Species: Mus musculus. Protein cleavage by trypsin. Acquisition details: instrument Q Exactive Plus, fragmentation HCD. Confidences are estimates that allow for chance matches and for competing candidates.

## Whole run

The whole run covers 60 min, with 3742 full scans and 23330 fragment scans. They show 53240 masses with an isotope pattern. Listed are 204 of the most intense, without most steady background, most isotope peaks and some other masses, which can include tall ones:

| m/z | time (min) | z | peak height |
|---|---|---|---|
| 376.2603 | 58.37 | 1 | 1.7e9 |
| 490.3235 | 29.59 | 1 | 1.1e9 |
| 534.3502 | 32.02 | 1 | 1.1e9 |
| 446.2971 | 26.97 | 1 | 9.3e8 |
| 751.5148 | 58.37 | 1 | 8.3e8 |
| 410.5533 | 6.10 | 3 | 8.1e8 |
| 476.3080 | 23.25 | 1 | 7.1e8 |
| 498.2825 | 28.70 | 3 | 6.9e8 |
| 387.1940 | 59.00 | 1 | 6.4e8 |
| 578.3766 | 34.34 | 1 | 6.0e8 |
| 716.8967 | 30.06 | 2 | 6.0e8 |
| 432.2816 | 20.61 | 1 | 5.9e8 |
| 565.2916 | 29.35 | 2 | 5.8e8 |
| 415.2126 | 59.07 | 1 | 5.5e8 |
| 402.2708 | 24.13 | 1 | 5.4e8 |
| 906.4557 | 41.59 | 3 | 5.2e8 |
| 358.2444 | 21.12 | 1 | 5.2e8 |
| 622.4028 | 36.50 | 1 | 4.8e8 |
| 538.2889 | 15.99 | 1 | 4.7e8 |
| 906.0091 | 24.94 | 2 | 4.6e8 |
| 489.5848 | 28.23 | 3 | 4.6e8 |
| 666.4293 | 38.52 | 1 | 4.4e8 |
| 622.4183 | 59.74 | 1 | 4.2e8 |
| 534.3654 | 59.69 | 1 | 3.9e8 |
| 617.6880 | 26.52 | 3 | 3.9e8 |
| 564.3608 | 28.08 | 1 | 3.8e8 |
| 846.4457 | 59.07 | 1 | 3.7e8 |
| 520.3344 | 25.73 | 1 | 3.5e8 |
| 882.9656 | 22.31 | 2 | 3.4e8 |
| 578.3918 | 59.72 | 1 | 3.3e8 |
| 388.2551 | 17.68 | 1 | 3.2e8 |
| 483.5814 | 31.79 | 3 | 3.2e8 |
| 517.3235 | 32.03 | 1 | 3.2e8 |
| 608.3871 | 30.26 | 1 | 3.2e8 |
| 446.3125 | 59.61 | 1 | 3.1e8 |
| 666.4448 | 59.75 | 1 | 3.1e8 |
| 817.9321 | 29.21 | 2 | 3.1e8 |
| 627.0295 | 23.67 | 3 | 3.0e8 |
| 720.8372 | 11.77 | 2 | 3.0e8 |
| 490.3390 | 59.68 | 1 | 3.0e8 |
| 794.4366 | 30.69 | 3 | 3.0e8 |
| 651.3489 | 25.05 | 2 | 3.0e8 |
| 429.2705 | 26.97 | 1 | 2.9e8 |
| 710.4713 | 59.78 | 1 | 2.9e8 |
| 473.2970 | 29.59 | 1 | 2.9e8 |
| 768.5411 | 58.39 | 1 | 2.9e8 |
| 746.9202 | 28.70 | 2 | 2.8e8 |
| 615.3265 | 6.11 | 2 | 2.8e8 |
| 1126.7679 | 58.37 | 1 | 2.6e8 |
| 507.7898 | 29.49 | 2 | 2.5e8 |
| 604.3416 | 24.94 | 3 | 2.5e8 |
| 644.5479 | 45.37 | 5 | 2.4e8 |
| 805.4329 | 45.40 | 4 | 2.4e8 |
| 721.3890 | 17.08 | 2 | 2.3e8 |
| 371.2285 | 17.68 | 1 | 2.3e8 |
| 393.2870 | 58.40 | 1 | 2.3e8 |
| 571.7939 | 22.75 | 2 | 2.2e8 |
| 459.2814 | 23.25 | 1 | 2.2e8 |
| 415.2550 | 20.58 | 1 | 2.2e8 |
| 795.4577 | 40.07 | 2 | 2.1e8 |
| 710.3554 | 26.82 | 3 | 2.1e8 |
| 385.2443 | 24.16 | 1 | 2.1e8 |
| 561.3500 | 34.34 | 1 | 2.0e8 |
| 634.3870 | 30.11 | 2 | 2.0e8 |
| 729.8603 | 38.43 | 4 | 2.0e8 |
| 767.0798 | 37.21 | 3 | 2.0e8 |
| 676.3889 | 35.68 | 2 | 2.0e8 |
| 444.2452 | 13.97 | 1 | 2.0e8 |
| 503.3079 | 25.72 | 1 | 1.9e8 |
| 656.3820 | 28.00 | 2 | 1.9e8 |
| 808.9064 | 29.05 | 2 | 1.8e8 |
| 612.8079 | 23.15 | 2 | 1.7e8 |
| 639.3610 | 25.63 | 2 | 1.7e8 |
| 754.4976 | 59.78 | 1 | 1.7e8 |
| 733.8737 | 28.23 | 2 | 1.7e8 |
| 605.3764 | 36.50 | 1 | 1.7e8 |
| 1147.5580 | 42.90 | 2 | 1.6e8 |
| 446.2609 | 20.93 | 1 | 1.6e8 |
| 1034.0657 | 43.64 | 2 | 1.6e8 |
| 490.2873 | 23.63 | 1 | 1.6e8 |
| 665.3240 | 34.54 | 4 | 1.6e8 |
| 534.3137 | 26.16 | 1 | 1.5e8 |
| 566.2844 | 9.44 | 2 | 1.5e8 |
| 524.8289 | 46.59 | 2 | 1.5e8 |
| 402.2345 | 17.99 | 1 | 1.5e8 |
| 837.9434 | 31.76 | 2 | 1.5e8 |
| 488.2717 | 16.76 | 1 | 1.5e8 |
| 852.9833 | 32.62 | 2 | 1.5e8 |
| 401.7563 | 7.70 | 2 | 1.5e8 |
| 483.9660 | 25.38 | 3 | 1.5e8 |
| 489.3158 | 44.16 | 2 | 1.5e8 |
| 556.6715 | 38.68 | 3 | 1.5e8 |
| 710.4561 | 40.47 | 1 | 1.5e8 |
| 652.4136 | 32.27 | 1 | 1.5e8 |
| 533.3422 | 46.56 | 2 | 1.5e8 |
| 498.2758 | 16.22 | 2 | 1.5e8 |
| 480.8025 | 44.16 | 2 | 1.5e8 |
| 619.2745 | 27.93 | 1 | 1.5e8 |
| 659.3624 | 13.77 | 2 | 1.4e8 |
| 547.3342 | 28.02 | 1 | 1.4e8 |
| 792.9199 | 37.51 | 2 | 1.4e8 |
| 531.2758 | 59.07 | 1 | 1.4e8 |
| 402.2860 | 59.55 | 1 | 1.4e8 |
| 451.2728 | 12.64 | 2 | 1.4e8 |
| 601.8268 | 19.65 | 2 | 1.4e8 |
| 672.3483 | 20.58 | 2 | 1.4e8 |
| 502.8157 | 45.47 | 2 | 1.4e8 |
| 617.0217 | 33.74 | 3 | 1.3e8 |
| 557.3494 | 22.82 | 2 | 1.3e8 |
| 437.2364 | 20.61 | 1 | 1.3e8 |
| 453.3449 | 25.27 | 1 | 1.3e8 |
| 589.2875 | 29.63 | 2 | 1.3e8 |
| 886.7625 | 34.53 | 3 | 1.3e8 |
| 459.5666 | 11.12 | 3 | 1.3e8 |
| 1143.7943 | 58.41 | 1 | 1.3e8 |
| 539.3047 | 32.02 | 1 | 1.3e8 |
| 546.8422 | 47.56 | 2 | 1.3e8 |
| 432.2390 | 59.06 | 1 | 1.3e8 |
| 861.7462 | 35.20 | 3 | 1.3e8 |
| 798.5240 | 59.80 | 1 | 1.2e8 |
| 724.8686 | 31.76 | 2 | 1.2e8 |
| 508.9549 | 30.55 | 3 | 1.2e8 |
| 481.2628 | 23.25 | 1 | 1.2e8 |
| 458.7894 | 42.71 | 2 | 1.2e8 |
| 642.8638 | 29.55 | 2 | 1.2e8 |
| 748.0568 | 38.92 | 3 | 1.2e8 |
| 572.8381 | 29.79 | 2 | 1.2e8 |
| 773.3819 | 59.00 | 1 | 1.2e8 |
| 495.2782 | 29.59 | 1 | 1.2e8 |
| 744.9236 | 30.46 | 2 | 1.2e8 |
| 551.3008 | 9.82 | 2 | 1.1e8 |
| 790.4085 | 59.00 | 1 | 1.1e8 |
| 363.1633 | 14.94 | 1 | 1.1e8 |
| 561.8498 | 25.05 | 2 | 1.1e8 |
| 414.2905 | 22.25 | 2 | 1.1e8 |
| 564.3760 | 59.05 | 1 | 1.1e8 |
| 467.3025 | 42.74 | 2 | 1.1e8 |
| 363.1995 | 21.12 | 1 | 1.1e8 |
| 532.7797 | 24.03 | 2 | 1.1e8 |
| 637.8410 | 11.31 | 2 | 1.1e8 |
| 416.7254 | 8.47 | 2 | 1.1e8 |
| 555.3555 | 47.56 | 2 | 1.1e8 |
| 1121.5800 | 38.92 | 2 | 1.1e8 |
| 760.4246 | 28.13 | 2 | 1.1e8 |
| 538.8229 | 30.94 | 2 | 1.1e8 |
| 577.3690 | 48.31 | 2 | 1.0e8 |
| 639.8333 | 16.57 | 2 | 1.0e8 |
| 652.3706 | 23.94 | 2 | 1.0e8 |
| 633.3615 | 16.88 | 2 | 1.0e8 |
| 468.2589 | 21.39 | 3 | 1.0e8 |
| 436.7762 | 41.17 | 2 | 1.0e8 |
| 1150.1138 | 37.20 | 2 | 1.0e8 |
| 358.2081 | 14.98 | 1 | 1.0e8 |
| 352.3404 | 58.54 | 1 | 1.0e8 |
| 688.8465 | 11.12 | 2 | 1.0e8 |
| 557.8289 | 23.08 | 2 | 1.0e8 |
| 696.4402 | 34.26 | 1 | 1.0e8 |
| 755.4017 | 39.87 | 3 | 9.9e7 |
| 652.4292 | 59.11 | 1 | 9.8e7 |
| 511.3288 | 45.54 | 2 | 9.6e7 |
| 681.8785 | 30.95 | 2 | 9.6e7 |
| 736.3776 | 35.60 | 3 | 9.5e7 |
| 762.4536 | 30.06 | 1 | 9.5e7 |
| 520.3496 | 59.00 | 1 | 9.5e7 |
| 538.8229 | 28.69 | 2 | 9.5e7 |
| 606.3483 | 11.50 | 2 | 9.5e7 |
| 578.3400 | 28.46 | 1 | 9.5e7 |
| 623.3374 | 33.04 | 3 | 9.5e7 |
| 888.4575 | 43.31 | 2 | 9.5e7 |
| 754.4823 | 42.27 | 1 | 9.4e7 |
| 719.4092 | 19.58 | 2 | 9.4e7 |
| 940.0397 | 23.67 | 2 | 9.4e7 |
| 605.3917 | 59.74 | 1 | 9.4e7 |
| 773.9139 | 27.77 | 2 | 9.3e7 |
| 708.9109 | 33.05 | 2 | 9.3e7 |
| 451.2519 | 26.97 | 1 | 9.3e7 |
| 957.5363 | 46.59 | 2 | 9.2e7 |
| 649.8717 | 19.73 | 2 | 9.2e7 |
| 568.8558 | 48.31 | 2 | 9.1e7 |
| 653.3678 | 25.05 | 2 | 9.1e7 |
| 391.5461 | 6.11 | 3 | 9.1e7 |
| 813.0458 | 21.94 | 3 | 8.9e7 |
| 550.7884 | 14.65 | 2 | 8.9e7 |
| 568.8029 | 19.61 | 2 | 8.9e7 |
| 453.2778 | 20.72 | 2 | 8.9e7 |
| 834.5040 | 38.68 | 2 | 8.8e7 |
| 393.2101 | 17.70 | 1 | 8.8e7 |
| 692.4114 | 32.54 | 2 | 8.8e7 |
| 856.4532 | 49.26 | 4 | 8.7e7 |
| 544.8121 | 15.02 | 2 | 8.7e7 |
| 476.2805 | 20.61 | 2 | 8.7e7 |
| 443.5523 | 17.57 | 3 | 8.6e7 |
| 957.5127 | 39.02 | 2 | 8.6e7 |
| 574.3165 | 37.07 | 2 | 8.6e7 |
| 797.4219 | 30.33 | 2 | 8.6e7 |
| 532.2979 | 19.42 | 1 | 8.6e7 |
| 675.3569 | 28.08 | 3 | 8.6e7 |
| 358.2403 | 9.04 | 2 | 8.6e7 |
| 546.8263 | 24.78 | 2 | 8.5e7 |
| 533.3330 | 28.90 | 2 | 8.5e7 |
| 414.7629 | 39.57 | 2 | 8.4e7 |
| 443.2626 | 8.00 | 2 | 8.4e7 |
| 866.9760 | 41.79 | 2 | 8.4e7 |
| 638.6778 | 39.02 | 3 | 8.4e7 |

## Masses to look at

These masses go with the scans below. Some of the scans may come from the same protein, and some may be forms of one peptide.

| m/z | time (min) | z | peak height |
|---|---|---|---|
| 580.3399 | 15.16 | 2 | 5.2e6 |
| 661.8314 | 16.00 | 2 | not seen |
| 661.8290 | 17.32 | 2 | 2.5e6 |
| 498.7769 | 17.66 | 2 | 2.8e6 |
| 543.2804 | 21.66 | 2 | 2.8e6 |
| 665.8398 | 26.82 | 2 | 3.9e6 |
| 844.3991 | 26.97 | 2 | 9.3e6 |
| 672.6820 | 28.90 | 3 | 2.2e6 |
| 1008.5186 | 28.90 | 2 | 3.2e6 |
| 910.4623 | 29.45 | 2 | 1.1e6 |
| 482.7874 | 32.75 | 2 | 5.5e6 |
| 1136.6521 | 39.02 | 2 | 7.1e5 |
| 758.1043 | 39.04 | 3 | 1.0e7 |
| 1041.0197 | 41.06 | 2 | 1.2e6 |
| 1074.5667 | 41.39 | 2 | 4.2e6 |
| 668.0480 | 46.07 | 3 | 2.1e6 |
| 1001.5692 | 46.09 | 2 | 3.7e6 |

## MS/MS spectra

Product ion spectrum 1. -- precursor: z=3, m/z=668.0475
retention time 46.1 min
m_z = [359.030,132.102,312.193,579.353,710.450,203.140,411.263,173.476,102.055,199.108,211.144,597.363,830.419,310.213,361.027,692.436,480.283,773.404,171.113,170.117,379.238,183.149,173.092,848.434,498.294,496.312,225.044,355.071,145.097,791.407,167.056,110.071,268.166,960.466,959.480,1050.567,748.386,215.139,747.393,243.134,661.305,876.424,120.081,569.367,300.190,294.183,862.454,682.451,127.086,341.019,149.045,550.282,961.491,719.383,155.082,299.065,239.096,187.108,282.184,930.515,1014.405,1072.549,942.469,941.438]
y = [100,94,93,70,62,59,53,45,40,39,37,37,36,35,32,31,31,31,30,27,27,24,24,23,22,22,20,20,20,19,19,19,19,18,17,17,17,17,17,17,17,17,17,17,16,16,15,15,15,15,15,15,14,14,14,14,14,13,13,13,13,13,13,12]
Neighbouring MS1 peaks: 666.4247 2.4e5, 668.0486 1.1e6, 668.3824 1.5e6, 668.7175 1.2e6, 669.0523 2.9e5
Proposed peptide: TPLVSVLLEGPPHSGK(+86.04)TAL (0.90)
Protein: Vesicle-fusing ATPase (Nsf, P46460)
Labelled peaks: {"102.055": "imm. E", "110.071": "imm. H", "132.102": "y1", "171.113": "a2", "199.108": "b2", "203.140": "y2", "282.184": "internal LVS-H2O", "294.183": "b3-H2O", "300.190": "internal LVS", "310.213": "internal PLV", "312.193": "b3", "411.263": "b4", "480.283": "b5-H2O", "496.312": "internal PLVSV", "498.294": "b5", "569.367": "a6", "579.353": "b6-H2O", "597.363": "b6", "682.451": "a7", "692.436": "b7-H2O", "710.450": "b7", "1050.567": "y10"}

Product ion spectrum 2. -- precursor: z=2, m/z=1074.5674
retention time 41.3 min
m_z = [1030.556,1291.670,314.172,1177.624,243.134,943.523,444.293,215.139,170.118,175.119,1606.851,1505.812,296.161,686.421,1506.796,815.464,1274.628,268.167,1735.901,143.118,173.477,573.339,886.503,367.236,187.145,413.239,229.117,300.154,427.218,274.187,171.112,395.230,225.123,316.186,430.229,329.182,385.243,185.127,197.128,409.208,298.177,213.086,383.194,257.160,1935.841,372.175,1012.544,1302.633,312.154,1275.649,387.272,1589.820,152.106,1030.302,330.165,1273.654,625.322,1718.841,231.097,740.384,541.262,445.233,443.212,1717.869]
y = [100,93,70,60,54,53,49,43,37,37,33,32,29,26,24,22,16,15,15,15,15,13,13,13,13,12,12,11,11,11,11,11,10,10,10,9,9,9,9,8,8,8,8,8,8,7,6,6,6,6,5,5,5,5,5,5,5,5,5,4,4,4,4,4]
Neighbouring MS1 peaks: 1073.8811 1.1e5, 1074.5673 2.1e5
Proposed peptide: ELAVETK(+86.04)NFSGAELEGLVR (0.90)
Protein: Vesicle-fusing ATPase (Nsf, P46460)
Labelled peaks: {"143.118": "internal AV-CO", "171.112": "internal AV", "175.119": "y1", "185.127": "internal LA", "213.086": "internal ET-H2O", "215.139": "a2", "225.123": "b2-H2O", "229.117": "internal VE", "231.097": "internal ET", "243.134": "b2", "257.160": "y2-NH3", "274.187": "y2", "296.161": "b3-H2O", "298.177": "internal TK(+86.04)-H2O", "300.154": "internal AVE", "312.154": "internal VET-H2O", "314.172": "b3", "316.186": "internal TK(+86.04)", "329.182": "internal K(+86.04)N", "330.165": "internal VET", "372.175": "internal ELE", "385.243": "a4", "387.272": "y3", "395.230": "b4-H2O", "413.239": "b4", "427.218": "internal ETK(+86.04)-H2O", "430.229": "internal TK(+86.04)N", "443.212": "internal AELE", "444.293": "y4", "445.233": "internal ETK(+86.04)", "573.339": "y5", "625.322": "b6-H2O", "686.421": "y6", "815.464": "y7", "886.503": "y8", "943.523": "y9", "1012.544": "y10-H2O", "1030.556": "y10", "1177.624": "y11", "1273.654": "y12-H2O", "1274.628": "y12-NH3", "1291.670": "y12", "1505.812": "y13", "1589.820": "y14-NH3", "1606.851": "y14", "1717.869": "y15-H2O", "1735.901": "y15"}

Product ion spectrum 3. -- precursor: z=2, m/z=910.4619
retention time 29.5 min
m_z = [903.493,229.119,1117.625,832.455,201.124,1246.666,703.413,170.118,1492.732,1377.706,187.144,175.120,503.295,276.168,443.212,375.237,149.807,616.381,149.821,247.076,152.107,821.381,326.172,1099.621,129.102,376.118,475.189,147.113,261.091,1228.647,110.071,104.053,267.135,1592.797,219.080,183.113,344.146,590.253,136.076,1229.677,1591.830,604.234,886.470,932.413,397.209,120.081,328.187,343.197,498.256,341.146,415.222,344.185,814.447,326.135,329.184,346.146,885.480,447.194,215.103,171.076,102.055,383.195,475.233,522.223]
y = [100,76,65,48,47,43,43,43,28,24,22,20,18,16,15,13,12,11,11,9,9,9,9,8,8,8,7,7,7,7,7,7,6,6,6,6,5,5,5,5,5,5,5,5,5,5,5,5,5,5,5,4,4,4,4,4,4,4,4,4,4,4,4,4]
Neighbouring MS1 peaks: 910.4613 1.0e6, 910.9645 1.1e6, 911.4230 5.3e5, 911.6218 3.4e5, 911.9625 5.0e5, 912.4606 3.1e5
Proposed peptide: VEVDMEK(+86.04)AESLQVTR (0.90)
Protein: Vesicle-fusing ATPase (Nsf, P46460)
Labelled peaks: {"102.055": "imm. E", "104.053": "imm. M", "175.120": "y1", "201.124": "a2", "215.103": "internal VD", "219.080": "internal DM-CO", "229.119": "b2", "247.076": "internal DM", "261.091": "internal ME", "276.168": "y2", "326.135": "internal EVD-H2O", "326.172": "internal EK(+86.04)-H2O", "328.187": "b3", "329.184": "internal SLQ", "344.146": "internal EVD", "344.185": "internal EK(+86.04)", "346.146": "internal VDM", "375.237": "y3", "376.118": "internal DME", "415.222": "a4", "443.212": "b4", "475.189": "internal EVDM", "503.295": "y4", "590.253": "internal DMEK(+86.04)", "616.381": "y5", "703.413": "y6", "814.447": "y7-H2O", "832.455": "y7", "885.480": "y8-H2O", "886.470": "y8-NH3", "903.493": "y8", "1099.621": "y9-H2O", "1117.625": "y9", "1228.647": "y10-H2O", "1246.666": "y10", "1377.706": "y11", "1492.732": "y12"}

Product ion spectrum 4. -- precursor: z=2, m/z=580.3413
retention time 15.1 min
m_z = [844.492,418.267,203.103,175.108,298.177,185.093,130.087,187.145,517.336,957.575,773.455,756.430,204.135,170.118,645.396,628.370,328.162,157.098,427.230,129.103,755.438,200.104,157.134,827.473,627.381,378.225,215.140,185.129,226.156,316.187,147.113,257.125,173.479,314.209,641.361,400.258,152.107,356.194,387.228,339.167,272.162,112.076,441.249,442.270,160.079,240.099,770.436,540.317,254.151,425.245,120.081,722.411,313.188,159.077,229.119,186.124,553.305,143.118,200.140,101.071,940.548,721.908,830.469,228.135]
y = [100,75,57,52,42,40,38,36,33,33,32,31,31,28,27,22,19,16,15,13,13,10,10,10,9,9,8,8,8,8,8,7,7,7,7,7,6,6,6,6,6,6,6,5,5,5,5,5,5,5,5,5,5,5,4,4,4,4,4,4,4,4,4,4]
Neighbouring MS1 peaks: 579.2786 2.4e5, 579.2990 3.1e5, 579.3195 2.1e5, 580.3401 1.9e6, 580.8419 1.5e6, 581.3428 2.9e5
Proposed peptide: TTIAQQVK(+86.04)GK (0.90)
Protein: Vesicle-fusing ATPase (Nsf, P46460)
Labelled peaks: {"101.071": "imm. Q", "129.103": "y1-H2O", "130.087": "y1-NH3", "147.113": "y1", "157.134": "internal IA-CO", "175.108": "a2", "185.093": "b2-H2O", "185.129": "internal IA", "186.124": "y2-H2O", "187.145": "internal TI-CO", "200.104": "internal AQ", "200.140": "internal QV-CO", "203.103": "b2", "204.135": "y2", "215.140": "internal TI", "228.135": "internal QV", "257.125": "internal QQ", "272.162": "internal K(+86.04)G", "298.177": "b3-H2O", "313.188": "internal IAQ", "314.209": "internal VK(+86.04)", "316.187": "b3", "328.162": "internal AQQ", "356.194": "internal QQV", "387.228": "b4", "400.258": "y3-H2O", "418.267": "y3", "427.230": "internal AQQV", "441.249": "internal IAQQ", "442.270": "internal QVK(+86.04)", "517.336": "y4", "628.370": "y5-NH3", "645.396": "y5", "756.430": "y6-NH3", "773.455": "y6", "827.473": "y7-NH3", "844.492": "y7", "940.548": "y8-NH3", "957.575": "y8"}

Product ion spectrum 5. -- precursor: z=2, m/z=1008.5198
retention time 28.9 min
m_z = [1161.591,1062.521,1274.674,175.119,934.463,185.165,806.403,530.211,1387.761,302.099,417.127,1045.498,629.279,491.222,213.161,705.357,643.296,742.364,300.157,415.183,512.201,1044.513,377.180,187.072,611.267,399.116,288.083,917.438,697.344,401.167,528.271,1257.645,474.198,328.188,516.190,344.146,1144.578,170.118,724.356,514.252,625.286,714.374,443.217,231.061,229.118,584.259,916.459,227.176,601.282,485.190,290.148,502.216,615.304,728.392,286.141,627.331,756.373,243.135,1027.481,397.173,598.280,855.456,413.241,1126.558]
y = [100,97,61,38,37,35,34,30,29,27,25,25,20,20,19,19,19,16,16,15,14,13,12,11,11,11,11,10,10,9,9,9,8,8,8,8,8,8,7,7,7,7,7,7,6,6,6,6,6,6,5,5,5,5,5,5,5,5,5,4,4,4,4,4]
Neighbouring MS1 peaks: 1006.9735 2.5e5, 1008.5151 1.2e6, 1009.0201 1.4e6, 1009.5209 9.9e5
Proposed peptide: VLDDGELLVQQTK(+86.04)NSDR (0.90)
Protein: Vesicle-fusing ATPase (Nsf, P46460)
Labelled peaks: {"175.119": "y1", "185.165": "a2", "187.072": "internal GE", "213.161": "b2", "227.176": "internal LL", "229.118": "internal LD", "231.061": "internal DD", "243.135": "internal EL", "288.083": "internal DDG", "290.148": "y2", "300.157": "internal GEL", "302.099": "internal DGE", "328.188": "b3", "344.146": "internal LDD", "377.180": "y3", "401.167": "internal LDDG", "413.241": "internal GELL", "415.183": "internal DGEL", "417.127": "internal DDGE", "443.217": "b4", "474.198": "y4-NH3", "491.222": "y4", "601.282": "a6", "611.267": "b6-H2O", "629.279": "b6", "705.357": "y5", "714.374": "a7", "724.356": "b7-H2O", "742.364": "b7", "806.403": "y6", "855.456": "b8", "916.459": "y7-H2O", "917.438": "y7-NH3", "934.463": "y7", "1044.513": "y8-H2O", "1045.498": "y8-NH3", "1062.521": "y8", "1161.591": "y9", "1257.645": "y10-NH3", "1274.674": "y10", "1387.761": "y11"}

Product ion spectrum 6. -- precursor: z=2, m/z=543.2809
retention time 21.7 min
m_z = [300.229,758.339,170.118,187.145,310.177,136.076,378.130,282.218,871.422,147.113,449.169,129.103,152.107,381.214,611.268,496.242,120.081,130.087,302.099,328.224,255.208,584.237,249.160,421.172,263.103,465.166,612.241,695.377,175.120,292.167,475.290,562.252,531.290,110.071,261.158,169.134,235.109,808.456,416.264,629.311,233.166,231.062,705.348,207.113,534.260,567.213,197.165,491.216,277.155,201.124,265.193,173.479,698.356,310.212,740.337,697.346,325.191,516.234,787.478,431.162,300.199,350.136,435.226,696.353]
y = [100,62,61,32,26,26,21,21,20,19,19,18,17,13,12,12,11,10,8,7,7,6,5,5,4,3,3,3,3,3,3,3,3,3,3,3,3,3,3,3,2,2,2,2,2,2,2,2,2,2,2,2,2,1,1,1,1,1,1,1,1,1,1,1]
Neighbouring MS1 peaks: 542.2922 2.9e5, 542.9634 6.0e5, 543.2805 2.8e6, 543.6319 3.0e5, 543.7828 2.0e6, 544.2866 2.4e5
Proposed peptide: K(+86.04)IFDDAYK (0.90)
Protein: Vesicle-fusing ATPase (Nsf, P46460)
Labelled peaks: {"120.081": "imm. F", "129.103": "y1-H2O", "130.087": "y1-NH3", "136.076": "imm. Y", "147.113": "y1", "187.145": "a1", "207.113": "internal AY-CO", "231.062": "internal DD", "235.109": "internal AY", "263.103": "internal FD", "292.167": "y2-H2O", "300.229": "a2", "302.099": "internal DDA", "310.177": "y2", "310.212": "b2-H2O", "328.224": "b2", "350.136": "internal DAY", "378.130": "internal FDD", "381.214": "y3", "449.169": "internal FDDA", "465.166": "internal DDAY", "475.290": "b3", "491.216": "internal IFDD", "496.242": "y4", "611.268": "y5", "705.348": "b5", "758.339": "y6", "871.422": "y7"}

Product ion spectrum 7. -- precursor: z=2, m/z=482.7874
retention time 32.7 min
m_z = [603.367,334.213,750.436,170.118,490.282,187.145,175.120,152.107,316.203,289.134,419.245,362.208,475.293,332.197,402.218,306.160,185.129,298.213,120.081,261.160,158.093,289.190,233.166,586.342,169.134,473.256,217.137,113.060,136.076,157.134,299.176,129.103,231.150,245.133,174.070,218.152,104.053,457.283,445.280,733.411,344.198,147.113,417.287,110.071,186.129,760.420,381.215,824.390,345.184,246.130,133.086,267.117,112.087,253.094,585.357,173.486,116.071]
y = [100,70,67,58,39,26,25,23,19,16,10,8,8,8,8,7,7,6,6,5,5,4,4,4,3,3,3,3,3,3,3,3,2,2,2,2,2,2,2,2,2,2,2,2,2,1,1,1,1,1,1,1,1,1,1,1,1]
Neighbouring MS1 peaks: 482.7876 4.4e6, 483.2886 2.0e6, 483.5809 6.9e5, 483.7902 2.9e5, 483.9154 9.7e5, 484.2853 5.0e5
Proposed peptide: K(+86.04)FLALMR (0.90)
Protein: Vesicle-fusing ATPase (Nsf, P46460)
Labelled peaks: {"104.053": "imm. M", "112.087": "imm. R-NH3", "120.081": "imm. F", "157.134": "internal LA-CO", "158.093": "y1-NH3", "175.120": "y1", "185.129": "internal LA", "187.145": "a1", "217.137": "internal LM-CO", "233.166": "internal FL-CO", "245.133": "internal LM", "261.160": "internal FL", "289.134": "y2-NH3", "298.213": "internal LAL", "306.160": "y2", "332.197": "internal FLA", "334.213": "a2", "344.198": "b2-H2O", "345.184": "b2-NH3", "362.208": "b2", "402.218": "y3-NH3", "419.245": "y3", "445.280": "internal FLAL", "457.283": "b3-H2O", "473.256": "y4-NH3", "475.293": "b3", "490.282": "y4", "586.342": "y5-NH3", "603.367": "y5", "733.411": "y6-NH3", "750.436": "y6"}

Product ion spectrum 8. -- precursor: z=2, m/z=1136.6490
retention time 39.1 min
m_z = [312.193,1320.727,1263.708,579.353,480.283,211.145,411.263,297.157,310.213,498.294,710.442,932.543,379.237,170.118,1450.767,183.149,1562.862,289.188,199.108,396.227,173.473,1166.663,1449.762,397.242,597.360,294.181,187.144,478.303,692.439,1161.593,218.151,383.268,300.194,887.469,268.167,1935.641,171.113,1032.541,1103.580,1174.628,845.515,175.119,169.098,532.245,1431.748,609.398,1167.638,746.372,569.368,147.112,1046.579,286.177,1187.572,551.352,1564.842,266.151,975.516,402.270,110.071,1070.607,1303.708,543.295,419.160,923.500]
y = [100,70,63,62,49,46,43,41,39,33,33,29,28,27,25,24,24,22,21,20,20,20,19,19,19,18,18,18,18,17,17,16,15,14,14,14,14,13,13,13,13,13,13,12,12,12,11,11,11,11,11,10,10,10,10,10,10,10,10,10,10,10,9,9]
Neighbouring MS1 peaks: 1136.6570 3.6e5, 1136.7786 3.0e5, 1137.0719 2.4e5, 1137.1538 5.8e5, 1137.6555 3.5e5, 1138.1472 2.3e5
Compared with scan 1, this peptide measures about 270.16 Da heavier. Recurring here: scan 1's b2, b3, b4, b5, b6 and b7. Shifted by that mass: that scan's y1 to 402.270 (y4 here), y10 to 1320.727 (y13 here).
Proposed peptide: TPLVSVLLEGPPHSGK(+86.04)TALAAK (0.85)
Protein: Vesicle-fusing ATPase (Nsf, P46460)
Labelled peaks: {"110.071": "imm. H", "147.112": "y1", "171.113": "a2", "183.149": "internal PL-CO", "199.108": "b2", "211.145": "internal PL", "218.151": "y2", "268.167": "internal VSV-H2O", "286.177": "internal VSV", "289.188": "y3", "294.181": "b3-H2O", "300.194": "internal LVS", "310.213": "internal PLV", "312.193": "b3", "383.268": "a4", "397.242": "internal PLVS", "402.270": "y4", "411.263": "b4", "480.283": "b5-H2O", "498.294": "b5", "569.368": "a6", "579.353": "b6-H2O", "597.360": "b6", "609.398": "internal PLVSVL", "692.439": "b7-H2O", "710.442": "b7", "845.515": "y8", "932.543": "y9", "1166.663": "y11", "1263.708": "y12", "1303.708": "y13-NH3", "1320.727": "y13", "1431.748": "y14-H2O", "1449.762": "y14", "1450.767": "y14 isotope", "1562.862": "y15"}

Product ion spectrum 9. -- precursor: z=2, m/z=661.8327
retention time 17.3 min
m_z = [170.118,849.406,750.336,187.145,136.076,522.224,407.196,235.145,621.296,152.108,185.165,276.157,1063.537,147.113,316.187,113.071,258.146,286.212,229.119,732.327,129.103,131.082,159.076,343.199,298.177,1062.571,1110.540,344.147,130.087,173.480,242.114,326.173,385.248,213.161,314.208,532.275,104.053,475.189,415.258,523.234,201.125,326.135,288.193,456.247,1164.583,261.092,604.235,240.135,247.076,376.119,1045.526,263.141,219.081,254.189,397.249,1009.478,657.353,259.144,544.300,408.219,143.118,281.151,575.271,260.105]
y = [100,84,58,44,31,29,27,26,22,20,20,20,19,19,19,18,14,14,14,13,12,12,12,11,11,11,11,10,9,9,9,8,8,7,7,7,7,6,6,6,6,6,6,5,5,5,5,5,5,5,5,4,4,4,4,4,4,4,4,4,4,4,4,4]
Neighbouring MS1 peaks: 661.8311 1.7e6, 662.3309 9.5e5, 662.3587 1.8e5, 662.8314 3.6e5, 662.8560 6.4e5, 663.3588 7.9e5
Proposed peptide: ASTK(+86.04)VEVDMEK (0.90)
Protein: Vesicle-fusing ATPase (Nsf, P46460)
Labelled peaks: {"104.053": "imm. M", "129.103": "y1-H2O", "130.087": "y1-NH3", "131.082": "a2", "147.113": "y1", "159.076": "b2", "201.125": "internal VE-CO", "219.081": "internal DM-CO", "229.119": "internal VE", "242.114": "b3-H2O", "247.076": "internal DM", "258.146": "y2-H2O", "261.092": "internal ME", "276.157": "y2", "286.212": "internal K(+86.04)V-CO", "288.193": "internal TK(+86.04)-CO", "298.177": "internal TK(+86.04)-H2O", "314.208": "internal K(+86.04)V", "316.187": "internal TK(+86.04)", "326.135": "internal EVD-H2O", "344.147": "internal EVD", "376.119": "internal DME", "397.249": "internal TK(+86.04)V-H2O", "407.196": "y3", "415.258": "internal TK(+86.04)V", "456.247": "b4-H2O", "475.189": "internal EVDM", "522.224": "y4", "532.275": "y8++", "544.300": "internal TK(+86.04)VE", "621.296": "y5", "732.327": "y6-H2O", "750.336": "y6", "849.406": "y7", "1045.526": "y8-H2O", "1063.537": "y8", "1164.583": "y9"}

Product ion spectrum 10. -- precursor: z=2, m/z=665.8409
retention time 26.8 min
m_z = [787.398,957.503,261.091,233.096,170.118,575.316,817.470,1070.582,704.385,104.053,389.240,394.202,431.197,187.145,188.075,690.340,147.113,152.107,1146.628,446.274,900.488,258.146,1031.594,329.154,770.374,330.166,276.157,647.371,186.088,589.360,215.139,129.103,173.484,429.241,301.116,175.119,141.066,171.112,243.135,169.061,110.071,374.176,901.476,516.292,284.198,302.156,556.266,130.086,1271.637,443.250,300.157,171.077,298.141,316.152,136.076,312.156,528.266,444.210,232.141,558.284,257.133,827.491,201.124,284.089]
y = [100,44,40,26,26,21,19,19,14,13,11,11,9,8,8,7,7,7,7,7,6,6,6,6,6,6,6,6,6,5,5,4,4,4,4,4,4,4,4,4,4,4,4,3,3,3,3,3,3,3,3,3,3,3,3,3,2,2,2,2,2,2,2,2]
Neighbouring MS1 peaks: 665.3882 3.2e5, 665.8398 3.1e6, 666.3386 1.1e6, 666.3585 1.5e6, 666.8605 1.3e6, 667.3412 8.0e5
Proposed peptide: MEIGLPDEK(+86.04)GR (0.90)
Protein: Vesicle-fusing ATPase (Nsf, P46460)
Labelled peaks: {"104.053": "imm. M", "171.112": "internal IG", "175.119": "y1", "215.139": "internal EI-CO", "232.141": "y2", "233.096": "a2", "243.135": "internal EI", "261.091": "b2", "284.198": "internal IGL", "300.157": "internal EIG", "374.176": "b3", "394.202": "y6++", "431.197": "b4", "446.274": "y3", "556.266": "internal PDEK(+86.04)", "558.284": "y4-NH3", "575.316": "y4", "690.340": "y5", "770.374": "y6-NH3", "787.398": "y6", "900.488": "y7", "957.503": "y8", "1070.582": "y9"}

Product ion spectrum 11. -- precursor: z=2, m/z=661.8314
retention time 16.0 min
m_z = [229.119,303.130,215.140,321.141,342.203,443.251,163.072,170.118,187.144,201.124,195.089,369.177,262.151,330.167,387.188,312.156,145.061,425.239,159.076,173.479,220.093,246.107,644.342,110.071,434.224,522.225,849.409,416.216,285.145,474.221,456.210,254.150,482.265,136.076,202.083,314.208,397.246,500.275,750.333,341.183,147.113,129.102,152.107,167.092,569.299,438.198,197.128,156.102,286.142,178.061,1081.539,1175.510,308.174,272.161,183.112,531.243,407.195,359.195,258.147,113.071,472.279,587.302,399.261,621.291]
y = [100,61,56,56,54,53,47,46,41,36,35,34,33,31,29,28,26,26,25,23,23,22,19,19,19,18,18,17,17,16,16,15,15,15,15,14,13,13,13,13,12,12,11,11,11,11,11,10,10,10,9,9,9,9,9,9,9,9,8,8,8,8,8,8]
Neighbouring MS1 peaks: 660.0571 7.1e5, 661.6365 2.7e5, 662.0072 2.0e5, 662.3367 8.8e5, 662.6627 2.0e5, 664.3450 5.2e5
Proposed peptide: ASTK(+86.04)VEVDMEK (0.40)
Protein: Vesicle-fusing ATPase (Nsf, P46460), if the peptide is right
Labelled peaks: {"129.102": "y1-H2O", "147.113": "y1", "159.076": "b2", "258.147": "y2-H2O", "407.195": "y3", "522.225": "y4", "621.291": "y5", "750.333": "y6", "849.409": "y7"}

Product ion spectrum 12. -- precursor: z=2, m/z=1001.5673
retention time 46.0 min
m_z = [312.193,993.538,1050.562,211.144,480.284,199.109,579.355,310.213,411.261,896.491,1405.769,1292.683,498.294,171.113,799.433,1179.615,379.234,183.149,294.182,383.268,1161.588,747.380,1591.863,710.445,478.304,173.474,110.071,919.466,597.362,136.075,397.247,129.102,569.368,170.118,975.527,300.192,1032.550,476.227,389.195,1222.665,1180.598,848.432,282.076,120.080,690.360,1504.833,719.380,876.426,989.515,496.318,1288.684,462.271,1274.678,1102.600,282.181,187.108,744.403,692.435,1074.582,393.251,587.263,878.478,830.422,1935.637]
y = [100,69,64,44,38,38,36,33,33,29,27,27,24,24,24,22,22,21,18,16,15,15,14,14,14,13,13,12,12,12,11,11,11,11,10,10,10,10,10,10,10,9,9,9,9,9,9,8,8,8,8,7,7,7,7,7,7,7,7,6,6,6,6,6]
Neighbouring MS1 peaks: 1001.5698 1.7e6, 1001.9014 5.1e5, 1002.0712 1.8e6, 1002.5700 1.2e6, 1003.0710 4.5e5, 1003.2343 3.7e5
The same neutral mass as scan 1, at another charge and at about the same time. Recurring here: scan 1's b2, b3, b4, b5, b6, b7 and y10.
Proposed peptide: TPLVSVLLEGPPHSGK(+86.04)TAL (0.90)
Protein: Vesicle-fusing ATPase (Nsf, P46460)
Labelled peaks: {"110.071": "imm. H", "171.113": "a2", "183.149": "internal PL-CO", "187.108": "internal VS", "199.109": "b2", "211.144": "internal PL", "282.181": "internal LVS-H2O", "294.182": "b3-H2O", "300.192": "internal LVS", "310.213": "internal PLV", "312.193": "b3", "383.268": "a4", "389.195": "internal GPPH", "393.251": "b4-H2O", "397.247": "internal PLVS", "411.261": "b4", "476.227": "internal PPHSG", "480.284": "b5-H2O", "496.318": "internal PLVSV", "498.294": "b5", "569.368": "a6", "579.355": "b6-H2O", "597.362": "b6", "690.360": "internal PPHSGK(+86.04)", "692.435": "b7-H2O", "710.445": "b7", "744.403": "y14-NH3++", "799.433": "y7", "878.478": "y8-H2O", "896.491": "y8", "975.527": "y9-H2O", "993.538": "y9", "1032.550": "y10-H2O", "1050.562": "y10", "1161.588": "y11-H2O", "1179.615": "y11", "1274.678": "y12-H2O", "1292.683": "y12", "1405.769": "y13", "1504.833": "y14", "1591.863": "y15"}

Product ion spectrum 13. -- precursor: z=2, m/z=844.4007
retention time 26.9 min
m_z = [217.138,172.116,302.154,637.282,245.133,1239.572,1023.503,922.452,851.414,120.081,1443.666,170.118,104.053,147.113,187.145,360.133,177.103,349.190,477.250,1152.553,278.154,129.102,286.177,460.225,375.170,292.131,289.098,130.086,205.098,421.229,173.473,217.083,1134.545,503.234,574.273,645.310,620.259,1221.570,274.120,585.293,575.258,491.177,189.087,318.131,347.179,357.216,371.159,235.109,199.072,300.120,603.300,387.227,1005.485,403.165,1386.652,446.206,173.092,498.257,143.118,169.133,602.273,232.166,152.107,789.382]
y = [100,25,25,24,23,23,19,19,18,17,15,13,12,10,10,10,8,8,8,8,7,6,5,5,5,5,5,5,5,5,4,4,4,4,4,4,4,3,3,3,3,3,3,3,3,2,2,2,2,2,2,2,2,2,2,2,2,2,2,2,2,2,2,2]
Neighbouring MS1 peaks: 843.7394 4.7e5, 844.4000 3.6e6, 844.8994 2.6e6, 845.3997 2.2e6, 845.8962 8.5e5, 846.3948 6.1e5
Proposed peptide: MIGFSETAK(+86.04)C(+57.02)QAMK (0.90)
Protein: Vesicle-fusing ATPase (Nsf, P46460)
Labelled peaks: {"104.053": "imm. M", "120.081": "imm. F", "129.102": "y1-H2O", "130.086": "y1-NH3", "147.113": "y1", "173.092": "internal TA", "177.103": "internal GF-CO", "189.087": "internal SE-CO", "199.072": "internal SE-H2O", "205.098": "internal GF", "217.083": "internal SE", "217.138": "a2", "235.109": "internal FS", "245.133": "b2", "274.120": "internal GFS-H2O", "278.154": "y2", "286.177": "internal AK(+86.04)", "289.098": "internal C(+57.02)Q", "292.131": "internal GFS", "300.120": "internal SET-H2O", "302.154": "b3", "318.131": "internal SET", "347.179": "internal K(+86.04)C(+57.02)-CO", "349.190": "y3", "360.133": "internal C(+57.02)QA", "375.170": "internal K(+86.04)C(+57.02)", "387.227": "internal TAK(+86.04)", "446.206": "internal AK(+86.04)C(+57.02)", "460.225": "y4-NH3", "477.250": "y4", "491.177": "internal C(+57.02)QAM", "503.234": "internal K(+86.04)C(+57.02)Q", "620.259": "y5-NH3", "637.282": "y5", "851.414": "y6", "922.452": "y7", "1005.485": "y8-H2O", "1023.503": "y8", "1152.553": "y9", "1221.570": "y10-H2O", "1239.572": "y10", "1386.652": "y11", "1443.666": "y12"}

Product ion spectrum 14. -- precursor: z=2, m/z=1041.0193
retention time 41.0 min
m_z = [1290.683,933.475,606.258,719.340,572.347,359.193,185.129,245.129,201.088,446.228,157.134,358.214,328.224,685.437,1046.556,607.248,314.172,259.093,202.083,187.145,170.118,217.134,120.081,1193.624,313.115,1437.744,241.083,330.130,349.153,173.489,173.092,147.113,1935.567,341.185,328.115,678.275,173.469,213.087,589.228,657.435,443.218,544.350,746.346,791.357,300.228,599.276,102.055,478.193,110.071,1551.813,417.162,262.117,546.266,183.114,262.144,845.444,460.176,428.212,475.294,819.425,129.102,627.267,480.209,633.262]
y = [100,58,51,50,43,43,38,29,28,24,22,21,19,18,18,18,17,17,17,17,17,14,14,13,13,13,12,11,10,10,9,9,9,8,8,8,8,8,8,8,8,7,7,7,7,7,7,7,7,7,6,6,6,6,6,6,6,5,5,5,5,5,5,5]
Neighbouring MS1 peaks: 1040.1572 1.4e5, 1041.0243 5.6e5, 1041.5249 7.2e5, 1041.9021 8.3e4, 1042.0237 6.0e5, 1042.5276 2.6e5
Proposed peptide: IAEESNFPFIK(+86.04)IC(+57.02)SPDK (0.90)
Protein: Vesicle-fusing ATPase (Nsf, P46460)
Labelled peaks: {"102.055": "imm. E", "120.081": "imm. F", "129.102": "y1-H2O", "147.113": "y1", "157.134": "a2", "173.092": "internal AE-CO", "185.129": "b2", "201.088": "internal AE", "202.083": "internal SN", "213.087": "internal PD", "217.134": "internal FP-CO", "241.083": "internal EE-H2O", "245.129": "internal FP", "259.093": "internal EE", "262.144": "y2", "300.228": "internal IK(+86.04)-CO", "314.172": "b3", "328.224": "internal IK(+86.04)", "330.130": "internal AEE", "341.185": "y3-H2O", "349.153": "internal SNF", "358.214": "internal PFI", "359.193": "y3", "417.162": "internal AEES", "428.212": "y4-H2O", "443.218": "b4", "446.228": "y4", "475.294": "internal FIK(+86.04)", "478.193": "internal ESNF", "572.347": "internal PFIK(+86.04)", "589.228": "y5-NH3", "606.258": "y5", "627.267": "b6-NH3", "719.340": "y6", "791.357": "b7", "933.475": "y7", "1046.556": "y8", "1193.624": "y9", "1290.683": "y10", "1437.744": "y11", "1551.813": "y12"}

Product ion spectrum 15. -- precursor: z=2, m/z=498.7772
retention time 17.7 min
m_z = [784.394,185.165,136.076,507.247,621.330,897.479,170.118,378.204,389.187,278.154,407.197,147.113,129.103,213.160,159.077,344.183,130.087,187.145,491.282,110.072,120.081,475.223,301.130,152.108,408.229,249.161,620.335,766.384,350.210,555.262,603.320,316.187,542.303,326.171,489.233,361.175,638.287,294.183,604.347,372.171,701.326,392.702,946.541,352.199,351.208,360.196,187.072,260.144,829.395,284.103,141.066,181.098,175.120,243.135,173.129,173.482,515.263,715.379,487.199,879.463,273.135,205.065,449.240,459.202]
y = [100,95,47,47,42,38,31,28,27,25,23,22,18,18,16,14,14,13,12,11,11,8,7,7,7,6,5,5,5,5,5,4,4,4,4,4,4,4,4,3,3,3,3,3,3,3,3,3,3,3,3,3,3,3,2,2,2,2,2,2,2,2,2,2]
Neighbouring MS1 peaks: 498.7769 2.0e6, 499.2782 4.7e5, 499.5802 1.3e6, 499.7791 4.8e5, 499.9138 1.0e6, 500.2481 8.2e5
Proposed peptide: VLYK(+86.04)EMK (0.90)
Protein: Transmembrane emp24 domain-containing protein 7 (Tmed7, D3YZZ5)
Labelled peaks: {"129.103": "y1-H2O", "130.087": "y1-NH3", "136.076": "imm. Y", "147.113": "y1", "185.165": "a2", "213.160": "b2", "260.144": "y2-H2O", "278.154": "y2", "316.187": "internal K(+86.04)E-CO", "326.171": "internal K(+86.04)E-H2O", "344.183": "internal K(+86.04)E", "350.210": "internal YK(+86.04)-CO", "378.204": "internal YK(+86.04)", "389.187": "y3-H2O", "392.702": "y5++", "407.197": "y3", "449.240": "y6++", "475.223": "internal K(+86.04)EM", "489.233": "internal YK(+86.04)E-H2O", "507.247": "internal YK(+86.04)E", "603.320": "y4-H2O", "620.335": "internal LYK(+86.04)E", "621.330": "y4", "638.287": "internal YK(+86.04)EM", "766.384": "y5-H2O", "784.394": "y5", "879.463": "y6-H2O", "897.479": "y6"}

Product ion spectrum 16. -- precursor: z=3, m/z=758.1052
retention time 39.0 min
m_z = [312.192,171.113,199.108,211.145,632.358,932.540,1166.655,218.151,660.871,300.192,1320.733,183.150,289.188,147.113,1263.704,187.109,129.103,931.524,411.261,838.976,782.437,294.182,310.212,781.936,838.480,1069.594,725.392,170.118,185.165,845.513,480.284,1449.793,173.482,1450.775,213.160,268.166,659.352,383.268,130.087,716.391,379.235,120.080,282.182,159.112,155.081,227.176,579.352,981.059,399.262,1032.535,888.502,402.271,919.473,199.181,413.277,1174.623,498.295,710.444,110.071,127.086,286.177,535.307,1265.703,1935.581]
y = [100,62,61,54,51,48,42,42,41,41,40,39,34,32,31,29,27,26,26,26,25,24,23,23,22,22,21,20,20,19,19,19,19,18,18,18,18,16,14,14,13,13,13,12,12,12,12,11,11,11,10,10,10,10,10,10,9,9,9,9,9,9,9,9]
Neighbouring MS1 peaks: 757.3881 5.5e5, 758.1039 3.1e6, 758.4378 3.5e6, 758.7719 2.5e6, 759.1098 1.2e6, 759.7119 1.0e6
Same neutral mass as scan 8, at another charge and at about the same time. Recurring here: that scan's y2, y3, y4, y8, y9, y11, y12 and y13.
Proposed peptide: TPLVSVLLEGPPHSGK(+86.04)TALAAK (0.80)
Protein: Vesicle-fusing ATPase (Nsf, P46460), if the peptide is right
Labelled peaks: {"110.071": "imm. H", "127.086": "internal GP-CO", "129.103": "y1-H2O", "130.087": "y1-NH3", "147.113": "y1", "155.081": "internal GP", "159.112": "internal VS-CO", "171.113": "a2", "183.150": "internal PL-CO", "185.165": "internal LV-CO", "187.109": "internal VS", "199.108": "b2", "199.181": "internal LL-CO", "211.145": "internal PL", "213.160": "internal LV", "218.151": "y2", "227.176": "internal LL", "268.166": "internal VSV-H2O", "282.182": "internal LVS-H2O", "286.177": "internal VSV", "289.188": "y3", "294.182": "b3-H2O", "300.192": "internal LVS", "310.212": "internal PLV", "312.192": "b3", "383.268": "a4", "399.262": "internal LVSV", "402.271": "y4", "411.261": "b4", "413.277": "internal SVLL", "480.284": "b5-H2O", "498.295": "b5", "535.307": "y10++", "579.352": "b6-H2O", "632.358": "y12++", "660.871": "y13++", "710.444": "b7", "716.391": "y14-H2O++", "725.392": "y14++", "781.936": "y15++", "782.437": "y15++ isotope", "838.480": "y16++", "838.976": "y16++ isotope", "845.513": "y8", "931.524": "y18++", "932.540": "y9", "981.059": "y19++", "1069.594": "y10", "1166.655": "y11", "1263.704": "y12", "1320.733": "y13"}

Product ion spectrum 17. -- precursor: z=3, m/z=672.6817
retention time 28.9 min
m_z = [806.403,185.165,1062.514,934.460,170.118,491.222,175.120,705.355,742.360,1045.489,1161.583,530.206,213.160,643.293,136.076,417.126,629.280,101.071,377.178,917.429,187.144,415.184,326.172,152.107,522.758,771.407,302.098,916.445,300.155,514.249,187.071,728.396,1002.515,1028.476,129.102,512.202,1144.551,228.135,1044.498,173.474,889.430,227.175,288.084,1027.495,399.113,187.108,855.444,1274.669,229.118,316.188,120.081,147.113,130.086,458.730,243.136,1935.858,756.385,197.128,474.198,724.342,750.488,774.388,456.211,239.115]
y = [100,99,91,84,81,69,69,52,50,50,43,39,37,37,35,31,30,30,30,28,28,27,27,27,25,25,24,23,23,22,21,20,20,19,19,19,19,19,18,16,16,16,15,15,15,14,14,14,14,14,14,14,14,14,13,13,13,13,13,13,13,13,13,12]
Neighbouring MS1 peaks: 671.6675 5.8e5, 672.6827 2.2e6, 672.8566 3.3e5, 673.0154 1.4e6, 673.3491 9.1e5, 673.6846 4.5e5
Same neutral mass as scan 5, at another charge and at about the same time. Shared peaks include that scan's y3, y4, y5, y6, y7, y8, y9 and y10.
Proposed peptide: VLDDGELLVQQTK(+86.04)NSDR (0.90)
Protein: Vesicle-fusing ATPase (Nsf, P46460)
Labelled peaks: {"101.071": "imm. Q", "175.120": "y1", "185.165": "a2", "187.071": "internal GE", "213.160": "b2", "227.175": "internal LL", "228.135": "internal VQ", "229.118": "internal LD", "243.136": "internal EL", "288.084": "internal DDG", "300.155": "internal GEL", "302.098": "internal DGE", "316.188": "internal TK(+86.04)", "377.178": "y3", "415.184": "internal DGEL", "417.126": "internal DDGE", "458.730": "y7-H2O++", "474.198": "y4-NH3", "491.222": "y4", "522.758": "y8-H2O++", "629.280": "b6", "705.355": "y5", "724.342": "b7-H2O", "742.360": "b7", "806.403": "y6", "855.444": "b8", "916.445": "y7-H2O", "917.429": "y7-NH3", "934.460": "y7", "1044.498": "y8-H2O", "1045.489": "y8-NH3", "1062.514": "y8", "1144.551": "y9-NH3", "1161.583": "y9", "1274.669": "y10"}

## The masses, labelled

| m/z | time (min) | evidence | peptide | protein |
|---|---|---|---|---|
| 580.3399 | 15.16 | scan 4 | TTIAQQVK(+86.04)GK | Nsf |
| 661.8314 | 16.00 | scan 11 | ASTK(+86.04)VEVDMEK (only a guess) | Nsf, if the peptide is right |
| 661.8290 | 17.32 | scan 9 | ASTK(+86.04)VEVDMEK | Nsf |
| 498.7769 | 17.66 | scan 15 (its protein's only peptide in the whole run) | VLYK(+86.04)EMK | Tmed7 (rests on one peptide) |
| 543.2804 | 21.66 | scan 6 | K(+86.04)IFDDAYK | Nsf |
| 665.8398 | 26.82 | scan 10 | MEIGLPDEK(+86.04)GR | Nsf |
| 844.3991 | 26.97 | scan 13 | MIGFSETAK(+86.04)C(+57.02)QAMK | Nsf |
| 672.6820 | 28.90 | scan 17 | VLDDGELLVQQTK(+86.04)NSDR | Nsf |
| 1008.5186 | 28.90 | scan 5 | VLDDGELLVQQTK(+86.04)NSDR | Nsf |
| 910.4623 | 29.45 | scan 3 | VEVDMEK(+86.04)AESLQVTR | Nsf |
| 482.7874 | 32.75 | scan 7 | K(+86.04)FLALMR | Nsf |
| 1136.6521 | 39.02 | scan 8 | TPLVSVLLEGPPHSGK(+86.04)TALAAK | Nsf |
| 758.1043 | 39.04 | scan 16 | TPLVSVLLEGPPHSGK(+86.04)TALAAK (uncertain) | Nsf, if the peptide is right |
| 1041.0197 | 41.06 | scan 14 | IAEESNFPFIK(+86.04)IC(+57.02)SPDK | Nsf |
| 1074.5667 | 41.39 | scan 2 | ELAVETK(+86.04)NFSGAELEGLVR | Nsf |
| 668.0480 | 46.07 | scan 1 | TPLVSVLLEGPPHSGK(+86.04)TAL | Nsf |
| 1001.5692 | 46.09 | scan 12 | TPLVSVLLEGPPHSGK(+86.04)TAL | Nsf |

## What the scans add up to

- Scans 1, 2, 3, 4, 5, 6, 7, 8, 9, 10, 12, 13, 14 and 17: 12 peptides of Vesicle-fusing ATPase (Nsf, P46460). These scans cover residues 393-403, 428-446, 459-477, 517-594, 692-701 and 728-734 of its 744 residues. Scans 11 and 16 may belong here too.